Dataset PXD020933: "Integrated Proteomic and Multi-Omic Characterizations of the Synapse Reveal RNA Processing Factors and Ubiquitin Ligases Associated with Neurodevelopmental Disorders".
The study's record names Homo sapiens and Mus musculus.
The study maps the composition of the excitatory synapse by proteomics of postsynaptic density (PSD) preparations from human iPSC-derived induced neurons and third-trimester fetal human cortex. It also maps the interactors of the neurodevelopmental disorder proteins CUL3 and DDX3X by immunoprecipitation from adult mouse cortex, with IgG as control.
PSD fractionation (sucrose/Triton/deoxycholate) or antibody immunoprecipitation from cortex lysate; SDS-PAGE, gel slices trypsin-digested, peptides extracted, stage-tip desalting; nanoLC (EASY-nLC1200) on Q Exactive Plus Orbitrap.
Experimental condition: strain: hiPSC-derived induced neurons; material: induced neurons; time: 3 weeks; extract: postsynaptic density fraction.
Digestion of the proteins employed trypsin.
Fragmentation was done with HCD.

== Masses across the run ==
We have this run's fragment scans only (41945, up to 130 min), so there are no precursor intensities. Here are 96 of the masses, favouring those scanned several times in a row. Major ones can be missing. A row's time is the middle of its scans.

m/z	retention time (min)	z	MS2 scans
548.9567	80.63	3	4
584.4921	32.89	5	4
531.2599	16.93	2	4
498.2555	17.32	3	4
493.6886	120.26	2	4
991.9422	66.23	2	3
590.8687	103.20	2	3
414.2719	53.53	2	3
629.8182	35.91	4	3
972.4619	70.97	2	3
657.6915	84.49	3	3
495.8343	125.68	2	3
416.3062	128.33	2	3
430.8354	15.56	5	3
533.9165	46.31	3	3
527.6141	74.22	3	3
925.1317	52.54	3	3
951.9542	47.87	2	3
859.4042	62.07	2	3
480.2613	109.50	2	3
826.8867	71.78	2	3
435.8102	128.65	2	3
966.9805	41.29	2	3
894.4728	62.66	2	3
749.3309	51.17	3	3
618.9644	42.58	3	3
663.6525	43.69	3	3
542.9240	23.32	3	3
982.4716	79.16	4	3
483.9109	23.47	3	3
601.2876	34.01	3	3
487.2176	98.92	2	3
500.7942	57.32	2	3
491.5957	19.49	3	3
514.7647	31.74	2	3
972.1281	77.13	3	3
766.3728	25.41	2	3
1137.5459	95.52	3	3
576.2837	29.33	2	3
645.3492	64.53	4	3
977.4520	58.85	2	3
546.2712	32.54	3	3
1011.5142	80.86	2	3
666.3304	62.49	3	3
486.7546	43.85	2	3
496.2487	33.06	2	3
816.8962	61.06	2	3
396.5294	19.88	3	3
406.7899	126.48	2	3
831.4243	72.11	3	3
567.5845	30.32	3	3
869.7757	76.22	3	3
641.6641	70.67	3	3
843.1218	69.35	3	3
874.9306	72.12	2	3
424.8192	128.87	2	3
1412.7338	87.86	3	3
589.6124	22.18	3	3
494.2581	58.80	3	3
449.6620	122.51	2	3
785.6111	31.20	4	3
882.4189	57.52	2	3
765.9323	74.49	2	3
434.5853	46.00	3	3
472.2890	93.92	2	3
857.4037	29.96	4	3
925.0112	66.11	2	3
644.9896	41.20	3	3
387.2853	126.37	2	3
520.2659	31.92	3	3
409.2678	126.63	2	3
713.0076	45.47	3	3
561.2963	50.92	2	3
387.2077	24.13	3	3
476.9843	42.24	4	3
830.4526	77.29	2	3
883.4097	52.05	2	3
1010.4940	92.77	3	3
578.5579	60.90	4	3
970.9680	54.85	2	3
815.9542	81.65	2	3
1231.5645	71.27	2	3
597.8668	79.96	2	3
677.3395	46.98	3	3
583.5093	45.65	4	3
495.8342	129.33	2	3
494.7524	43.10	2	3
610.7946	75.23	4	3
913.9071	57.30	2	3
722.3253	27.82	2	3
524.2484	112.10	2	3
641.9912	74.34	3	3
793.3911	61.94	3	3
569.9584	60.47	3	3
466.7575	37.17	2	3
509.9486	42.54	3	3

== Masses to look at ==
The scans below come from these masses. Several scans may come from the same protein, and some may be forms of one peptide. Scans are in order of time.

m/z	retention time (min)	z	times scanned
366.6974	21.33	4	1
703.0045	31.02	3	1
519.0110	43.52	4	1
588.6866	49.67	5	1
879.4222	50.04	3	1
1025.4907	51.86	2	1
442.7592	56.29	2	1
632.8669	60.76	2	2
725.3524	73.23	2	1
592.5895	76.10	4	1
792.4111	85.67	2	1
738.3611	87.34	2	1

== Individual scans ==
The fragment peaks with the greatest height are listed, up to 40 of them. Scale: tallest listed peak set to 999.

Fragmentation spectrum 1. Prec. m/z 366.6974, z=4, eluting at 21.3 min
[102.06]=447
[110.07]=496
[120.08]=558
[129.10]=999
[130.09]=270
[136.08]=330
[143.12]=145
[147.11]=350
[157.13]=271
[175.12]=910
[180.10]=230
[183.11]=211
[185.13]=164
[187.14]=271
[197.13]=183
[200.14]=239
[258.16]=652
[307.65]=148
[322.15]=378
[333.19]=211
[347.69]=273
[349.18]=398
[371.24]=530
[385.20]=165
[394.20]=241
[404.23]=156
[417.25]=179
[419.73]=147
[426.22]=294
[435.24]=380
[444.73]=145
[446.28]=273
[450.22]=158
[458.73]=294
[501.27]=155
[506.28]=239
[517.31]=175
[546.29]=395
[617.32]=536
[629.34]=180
Labelled peaks: y1 +R (175.12), y2 +M[+15.9949] (322.15), y3 +L (435.24), b5 (629.34), b7^2 +AS (394.20), b8^2 +E (458.73), y2-CH4SO (258.16), y3-CH4SO (371.24), b7-H2O^2 (385.20), b8-NH3^2 (450.22), imm E (102.06)
Likeliest peptide: KNRETASELLM[+15.9949]R, confident, 99%
From: Spectrin beta chain, non-erythrocytic 1 (SPTBN1, Q01082)

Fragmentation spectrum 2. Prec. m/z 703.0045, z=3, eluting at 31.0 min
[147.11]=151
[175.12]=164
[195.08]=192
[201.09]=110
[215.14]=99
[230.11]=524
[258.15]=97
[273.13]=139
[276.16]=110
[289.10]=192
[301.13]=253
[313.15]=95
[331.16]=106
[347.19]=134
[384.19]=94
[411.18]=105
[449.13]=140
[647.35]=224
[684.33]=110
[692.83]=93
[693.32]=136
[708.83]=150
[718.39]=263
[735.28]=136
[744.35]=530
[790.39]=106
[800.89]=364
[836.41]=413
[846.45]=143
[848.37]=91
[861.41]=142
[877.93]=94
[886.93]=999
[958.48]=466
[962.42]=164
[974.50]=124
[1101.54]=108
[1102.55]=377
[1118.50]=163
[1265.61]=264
Labelled peaks: y1 +K (147.11), y2 +E (276.16), y3 +A (347.19), b2 +TQ (230.11), b3 +T (331.16), y2-H2O (258.15), b3-H2O (313.15), b4-H2O (384.19)
Likeliest peptide: TQTAIASEDM[+57.0215]PNTLTEAEK, unlikely, 15%; TQTAIASEDMPNTLTE[+57.0215]AEK, unlikely, 5%; TQTAIASE[+57.0215]DMPNTLTEAEK, unlikely, 5%; TQTAIASED[+57.0215]MPNTLTEAEK, unlikely, 5%
These differ only in where the modification sits.
From: Spectrin beta chain, non-erythrocytic 1 (SPTBN1, Q01082), if the peptide is right

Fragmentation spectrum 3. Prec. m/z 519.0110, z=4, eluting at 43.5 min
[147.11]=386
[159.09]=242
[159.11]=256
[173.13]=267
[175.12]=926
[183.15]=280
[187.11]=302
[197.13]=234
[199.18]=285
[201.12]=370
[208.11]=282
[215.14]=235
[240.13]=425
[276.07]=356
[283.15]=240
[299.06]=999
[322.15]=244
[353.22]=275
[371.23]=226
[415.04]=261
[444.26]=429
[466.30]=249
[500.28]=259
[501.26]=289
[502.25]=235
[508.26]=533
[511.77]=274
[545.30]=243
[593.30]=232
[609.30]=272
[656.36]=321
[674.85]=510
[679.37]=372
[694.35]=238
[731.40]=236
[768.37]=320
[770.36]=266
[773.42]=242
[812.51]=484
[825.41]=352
Labelled peaks: y1 +R (175.12), y2 +M[+15.9949] (322.15), y4 +SV (508.26), y5 +T (609.30), y9^2 (511.77), y10^2 +Y (593.30), b3 +EKI (371.23), y4-CH4SO (444.26), y5-CH4SO (545.30), y7-CH4SO (773.42), b2-H2O (240.13), b3-H2O (353.22), b4-H2O (466.30)
Likeliest peptide: EKILSSDDYGKDLTSVM[+15.9949]R, probable, 90%
From: Spectrin beta chain, non-erythrocytic 1 (SPTBN1, Q01082)

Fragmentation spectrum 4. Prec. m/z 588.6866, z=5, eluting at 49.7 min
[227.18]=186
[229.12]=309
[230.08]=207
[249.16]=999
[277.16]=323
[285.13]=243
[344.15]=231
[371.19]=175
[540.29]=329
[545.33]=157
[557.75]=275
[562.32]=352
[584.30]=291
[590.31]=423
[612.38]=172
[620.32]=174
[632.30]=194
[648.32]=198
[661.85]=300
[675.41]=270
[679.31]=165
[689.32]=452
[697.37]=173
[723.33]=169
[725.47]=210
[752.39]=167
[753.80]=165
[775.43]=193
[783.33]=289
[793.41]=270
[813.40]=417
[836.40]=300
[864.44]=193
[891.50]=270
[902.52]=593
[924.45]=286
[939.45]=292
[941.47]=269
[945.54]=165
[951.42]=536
Labelled peaks: y5^2 (371.19), y8^2 +EED (557.75), b2 +LL (227.18)
Likeliest peptide: LLTQHENIKNEIDNYEEDYQKM[+15.9949]R, possible, 60%
From: Spectrin beta chain, non-erythrocytic 1 (SPTBN1, Q01082), if the peptide is right

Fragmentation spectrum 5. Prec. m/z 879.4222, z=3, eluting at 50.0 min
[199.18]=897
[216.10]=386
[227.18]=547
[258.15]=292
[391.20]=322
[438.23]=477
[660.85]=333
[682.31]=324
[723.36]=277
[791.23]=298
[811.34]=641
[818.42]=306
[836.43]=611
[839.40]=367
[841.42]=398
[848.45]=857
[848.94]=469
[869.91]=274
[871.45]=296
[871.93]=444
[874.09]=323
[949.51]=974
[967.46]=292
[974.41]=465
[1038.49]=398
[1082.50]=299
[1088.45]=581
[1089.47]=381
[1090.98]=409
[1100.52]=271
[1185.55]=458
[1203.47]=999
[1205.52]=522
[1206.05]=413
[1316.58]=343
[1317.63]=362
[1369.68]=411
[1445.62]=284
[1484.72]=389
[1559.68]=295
Labelled peaks: y3 +YQK (438.23), y5 +ED (682.31), y6 +E (811.34), y7 +Y (974.41), y8 +N (1088.45), y9 +D (1203.47), y10 +I (1316.58), y11 +E (1445.62), y17^2 (1090.98), y19^2 +TQ (1205.52), b2 +LL (227.18), b7 (836.43), b8 +I (949.51), b11^2 +KNE (660.85), y2-NH3 (258.15), y17-NH3^2 (1082.50), b7-H2O (818.42), a2 (199.18)
Likeliest peptide: LLTQHENIKNEIDNYEEDYQK, confident, 99%
From: Spectrin beta chain, non-erythrocytic 1 (SPTBN1, Q01082)

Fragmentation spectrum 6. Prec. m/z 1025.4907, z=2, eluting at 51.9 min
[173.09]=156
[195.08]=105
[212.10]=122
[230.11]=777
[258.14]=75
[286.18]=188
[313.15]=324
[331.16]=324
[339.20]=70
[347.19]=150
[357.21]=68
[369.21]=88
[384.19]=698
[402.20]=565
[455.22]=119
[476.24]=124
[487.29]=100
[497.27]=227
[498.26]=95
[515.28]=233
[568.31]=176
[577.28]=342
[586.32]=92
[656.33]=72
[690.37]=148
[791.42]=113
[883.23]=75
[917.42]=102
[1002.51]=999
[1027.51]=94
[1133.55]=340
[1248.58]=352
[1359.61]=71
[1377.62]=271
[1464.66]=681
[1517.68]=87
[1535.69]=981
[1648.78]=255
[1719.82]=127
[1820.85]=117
Labelled peaks: y3 +AEK (347.19), y4 +E (476.24), y5 +T (577.28), y6 +L (690.37), y7 +T (791.42), y9 +PN (1002.51), y10 +M (1133.55), y11 +D (1248.58), y12 +E (1377.62), y13 +S (1464.66), y14 +A (1535.69), y15 +I (1648.78), y16 +A (1719.82), y17 +T (1820.85), b2 +TQ (230.11), b3 +T (331.16), b4 +A (402.20), b5 +I (515.28), b6 +A (586.32), b9 +SED (917.42), y2-H2O (258.14), y12-H2O (1359.61), y14-H2O (1517.68), b2-H2O (212.10), b3-H2O (313.15), b4-H2O (384.19), b5-H2O (497.27), b5-NH3 (498.26), b6-H2O (568.31), b7-NH3 (656.33), a5 (487.29), int(TA) (173.09), int(TAI) (286.18), int(TAIA) (357.21)
Likeliest peptide: TQTAIASEDMPNTLTEAEK, confident, 99%
From: Spectrin beta chain, non-erythrocytic 1 (SPTBN1, Q01082)

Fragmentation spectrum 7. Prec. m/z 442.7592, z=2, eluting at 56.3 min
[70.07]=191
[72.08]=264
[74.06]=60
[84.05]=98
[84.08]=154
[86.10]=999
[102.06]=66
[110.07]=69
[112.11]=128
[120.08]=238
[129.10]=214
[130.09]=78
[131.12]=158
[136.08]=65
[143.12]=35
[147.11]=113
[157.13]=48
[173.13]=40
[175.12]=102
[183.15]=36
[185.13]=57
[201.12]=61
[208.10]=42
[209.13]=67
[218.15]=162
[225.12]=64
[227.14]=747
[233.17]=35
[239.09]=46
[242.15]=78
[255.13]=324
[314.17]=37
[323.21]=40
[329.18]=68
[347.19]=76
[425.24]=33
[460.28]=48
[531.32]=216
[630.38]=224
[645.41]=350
Labelled peaks: y1 +K (147.11), y2 +A (218.15), y3 +E (347.19), y4 +I (460.28), y5 +A (531.32), y6 +V (630.38), b2 +[+26.0157]-DL (255.13), b4 +VA (425.24), y1-H2O (129.10), y1-NH3 (130.09), y2-NH3 (201.12), y3-H2O (329.18), a2 (227.14), int(AI-CO) (157.13), int(AI) (185.13), int(AIE) (314.17), imm V (72.08), imm E-H2O (84.05), imm K-NH3 (84.08), imm L/I (86.10), imm E (102.06)
Likeliest peptide: [+26.0157]-DLVAIEAK, probable, 85%
From: Spectrin beta chain, non-erythrocytic 1 (SPTBN1, Q01082)

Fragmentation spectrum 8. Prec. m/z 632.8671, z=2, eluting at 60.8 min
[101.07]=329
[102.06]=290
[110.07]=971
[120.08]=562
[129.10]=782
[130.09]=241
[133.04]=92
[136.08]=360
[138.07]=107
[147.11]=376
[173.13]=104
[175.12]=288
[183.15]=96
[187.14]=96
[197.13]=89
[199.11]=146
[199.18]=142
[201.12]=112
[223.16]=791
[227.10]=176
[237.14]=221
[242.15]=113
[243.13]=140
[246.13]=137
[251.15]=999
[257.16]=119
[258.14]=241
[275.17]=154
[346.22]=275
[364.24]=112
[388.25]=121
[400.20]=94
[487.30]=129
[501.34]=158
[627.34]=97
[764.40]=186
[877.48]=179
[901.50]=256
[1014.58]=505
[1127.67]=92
Labelled peaks: y1 +K (147.11), y2 +Q (275.17), y3 +L (388.25), y4 +L (501.34), y8 (901.50), y9 +L (1014.58), y10 +L (1127.67), b2 +HL (251.15), b3 +L (364.24), b7 (764.40), b8 +L (877.48), y1-H2O (129.10), y1-NH3 (130.09), y2-H2O (257.16), y2-NH3 (258.14), b3-H2O (346.22), a2 (223.16), int(LQ) (242.15), imm Q (101.07), imm E (102.06), imm H (110.07)
Likeliest peptide: HLLGVEDLLQK, confident, 99%
From: Spectrin beta chain, non-erythrocytic 1 (SPTBN1, Q01082)

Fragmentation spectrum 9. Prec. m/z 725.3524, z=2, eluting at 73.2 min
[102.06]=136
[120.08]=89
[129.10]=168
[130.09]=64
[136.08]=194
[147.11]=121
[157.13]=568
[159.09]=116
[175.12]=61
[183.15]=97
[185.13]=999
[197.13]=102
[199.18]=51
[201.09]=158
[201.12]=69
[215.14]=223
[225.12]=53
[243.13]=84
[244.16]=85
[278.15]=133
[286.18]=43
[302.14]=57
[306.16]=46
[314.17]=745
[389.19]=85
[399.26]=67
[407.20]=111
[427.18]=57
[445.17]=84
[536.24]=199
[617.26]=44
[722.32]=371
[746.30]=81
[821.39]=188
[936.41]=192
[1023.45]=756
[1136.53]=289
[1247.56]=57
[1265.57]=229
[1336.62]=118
Labelled peaks: y1 +K (147.11), y2 +M (278.15), y3 +E (407.20), y4 +E (536.24), y5 +W (722.32), y6 +V (821.39), y7 +D (936.41), y8 +S (1023.45), y9 +I (1136.53), y10 +E (1265.57), y11 +A (1336.62), b2 +LA (185.13), b3 +E (314.17), y1-H2O (129.10), y1-NH3 (130.09), y3-H2O (389.19), y10-H2O (1247.56), a2 (157.13), a3 (286.18), int(AE) (201.09), int(IS) (201.12), int(EI-CO) (215.14), int(EI-H2O) (225.12), int(EI) (243.13), int(SDV) (302.14), int(WEE) (445.17), imm E (102.06), imm W (159.09)
Likeliest peptide: LAEISDVWEEMK, confident, 99%
From: Spectrin beta chain, non-erythrocytic 1 (SPTBN1, Q01082)

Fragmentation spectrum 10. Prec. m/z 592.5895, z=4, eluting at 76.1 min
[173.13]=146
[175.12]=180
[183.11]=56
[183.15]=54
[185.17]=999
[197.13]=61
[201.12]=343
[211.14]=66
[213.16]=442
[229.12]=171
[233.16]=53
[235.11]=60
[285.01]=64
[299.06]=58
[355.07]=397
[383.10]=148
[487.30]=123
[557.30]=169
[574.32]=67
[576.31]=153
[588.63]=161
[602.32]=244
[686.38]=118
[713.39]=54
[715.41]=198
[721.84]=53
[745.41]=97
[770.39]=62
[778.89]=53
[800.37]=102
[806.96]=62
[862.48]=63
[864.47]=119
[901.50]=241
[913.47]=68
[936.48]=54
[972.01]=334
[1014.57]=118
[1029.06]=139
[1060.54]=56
Labelled peaks: y6 (745.41), y8 +GV (901.50), y9 +L (1014.57), y14^2 (806.96), y15^2 +D (864.47), y17^2 +SQ (972.01), b2 +VL (213.16), a2 (185.17)
Likeliest peptide: VLVLSQDYGKHLLGVEDLLQK, probable, 90%
From: Spectrin beta chain, non-erythrocytic 1 (SPTBN1, Q01082)

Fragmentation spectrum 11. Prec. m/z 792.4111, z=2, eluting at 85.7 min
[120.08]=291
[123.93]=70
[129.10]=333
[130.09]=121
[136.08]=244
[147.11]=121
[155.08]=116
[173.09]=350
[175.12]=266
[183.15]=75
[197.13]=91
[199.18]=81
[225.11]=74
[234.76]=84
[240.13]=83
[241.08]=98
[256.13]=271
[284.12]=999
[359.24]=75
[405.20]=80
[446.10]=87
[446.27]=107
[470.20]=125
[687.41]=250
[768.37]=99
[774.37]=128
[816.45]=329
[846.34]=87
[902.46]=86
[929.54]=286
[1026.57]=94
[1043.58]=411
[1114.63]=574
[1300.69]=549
Labelled peaks: y1 +R (175.12), y3 +AI (359.24), y4 +S (446.27), y6 +QL (687.41), y7 +E (816.45), y8 +L (929.54), y9 +N (1043.58), y10 +A (1114.63), y11 +W (1300.69), b2 +[+26.0157]-EQ (284.12), b3 +W (470.20), b6 +ANL (768.37), y9-NH3 (1026.57), a2 (256.13)
Likeliest peptide: [+26.0157]-EQWANLEQLSAIR, probable, 90%
From: Spectrin beta chain, non-erythrocytic 1 (SPTBN1, Q01082)

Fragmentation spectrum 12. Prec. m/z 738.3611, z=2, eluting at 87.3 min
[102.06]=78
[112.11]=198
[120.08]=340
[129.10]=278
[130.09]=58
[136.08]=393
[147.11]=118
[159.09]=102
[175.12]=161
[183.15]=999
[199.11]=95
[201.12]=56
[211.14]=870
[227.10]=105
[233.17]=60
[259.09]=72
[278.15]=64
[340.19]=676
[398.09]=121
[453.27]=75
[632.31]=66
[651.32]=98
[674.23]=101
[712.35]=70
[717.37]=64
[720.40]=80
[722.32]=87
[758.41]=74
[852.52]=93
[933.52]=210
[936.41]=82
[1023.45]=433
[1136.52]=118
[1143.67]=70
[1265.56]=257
Against scan 9, this peptide measures about 26.02 Da heavier. Shared peaks include scan 9's y1, y2, y5, y7, y8, y9 and y10. Moved by the same mass: scan 9's b2 to 211.14, b3 to 340.19.
Labelled peaks: y1 +K (147.11), y2 +M (278.15), y5 +WEE (722.32), y7 +DV (936.41), y8 +S (1023.45), y9 +I (1136.52), y10 +E (1265.56), b2 +[+26.0157]-LA (211.14), b3 +E (340.19), b4 +I (453.27), y1-H2O (129.10), y1-NH3 (130.09), a1 (112.11), a2 (183.15), int(IS) (201.12), int(EE) (259.09), imm E (102.06), imm W (159.09)
Likeliest peptide: [+26.0157]-LAEISDVWEEMK, likely, 80%
From: Spectrin beta chain, non-erythrocytic 1 (SPTBN1, Q01082), if the peptide is right

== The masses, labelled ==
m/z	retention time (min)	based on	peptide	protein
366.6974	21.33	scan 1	KNRETASELLM[+15.9949]R	SPTBN1
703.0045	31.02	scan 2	TQTAIASEDM[+57.0215]PNTLTEAEK (only a guess)	SPTBN1, if the peptide is right
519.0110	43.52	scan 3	EKILSSDDYGKDLTSVM[+15.9949]R	SPTBN1
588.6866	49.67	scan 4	LLTQHENIKNEIDNYEEDYQKM[+15.9949]R (uncertain)	SPTBN1, if the peptide is right
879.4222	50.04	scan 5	LLTQHENIKNEIDNYEEDYQK	SPTBN1
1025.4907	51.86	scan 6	TQTAIASEDMPNTLTEAEK	SPTBN1
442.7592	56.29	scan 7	[+26.0157]-DLVAIEAK	SPTBN1
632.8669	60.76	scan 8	HLLGVEDLLQK	SPTBN1
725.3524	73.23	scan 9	LAEISDVWEEMK	SPTBN1
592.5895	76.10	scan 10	VLVLSQDYGKHLLGVEDLLQK	SPTBN1
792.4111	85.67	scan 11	[+26.0157]-EQWANLEQLSAIR	SPTBN1
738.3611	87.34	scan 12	[+26.0157]-LAEISDVWEEMK (uncertain)	SPTBN1, if the peptide is right

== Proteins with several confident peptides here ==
- Scans 1, 3, 5, 6, 7, 8, 9, 10 and 11: 9 peptides of Spectrin beta chain, non-erythrocytic 1 (SPTBN1, Q01082). These scans cover residues 549-569, 658-675, 724-736, 1004-1011, 1037-1048, 1081-1120 and 1259-1270 of its 2364 residues. Scans 2, 4 and 12 may belong here too.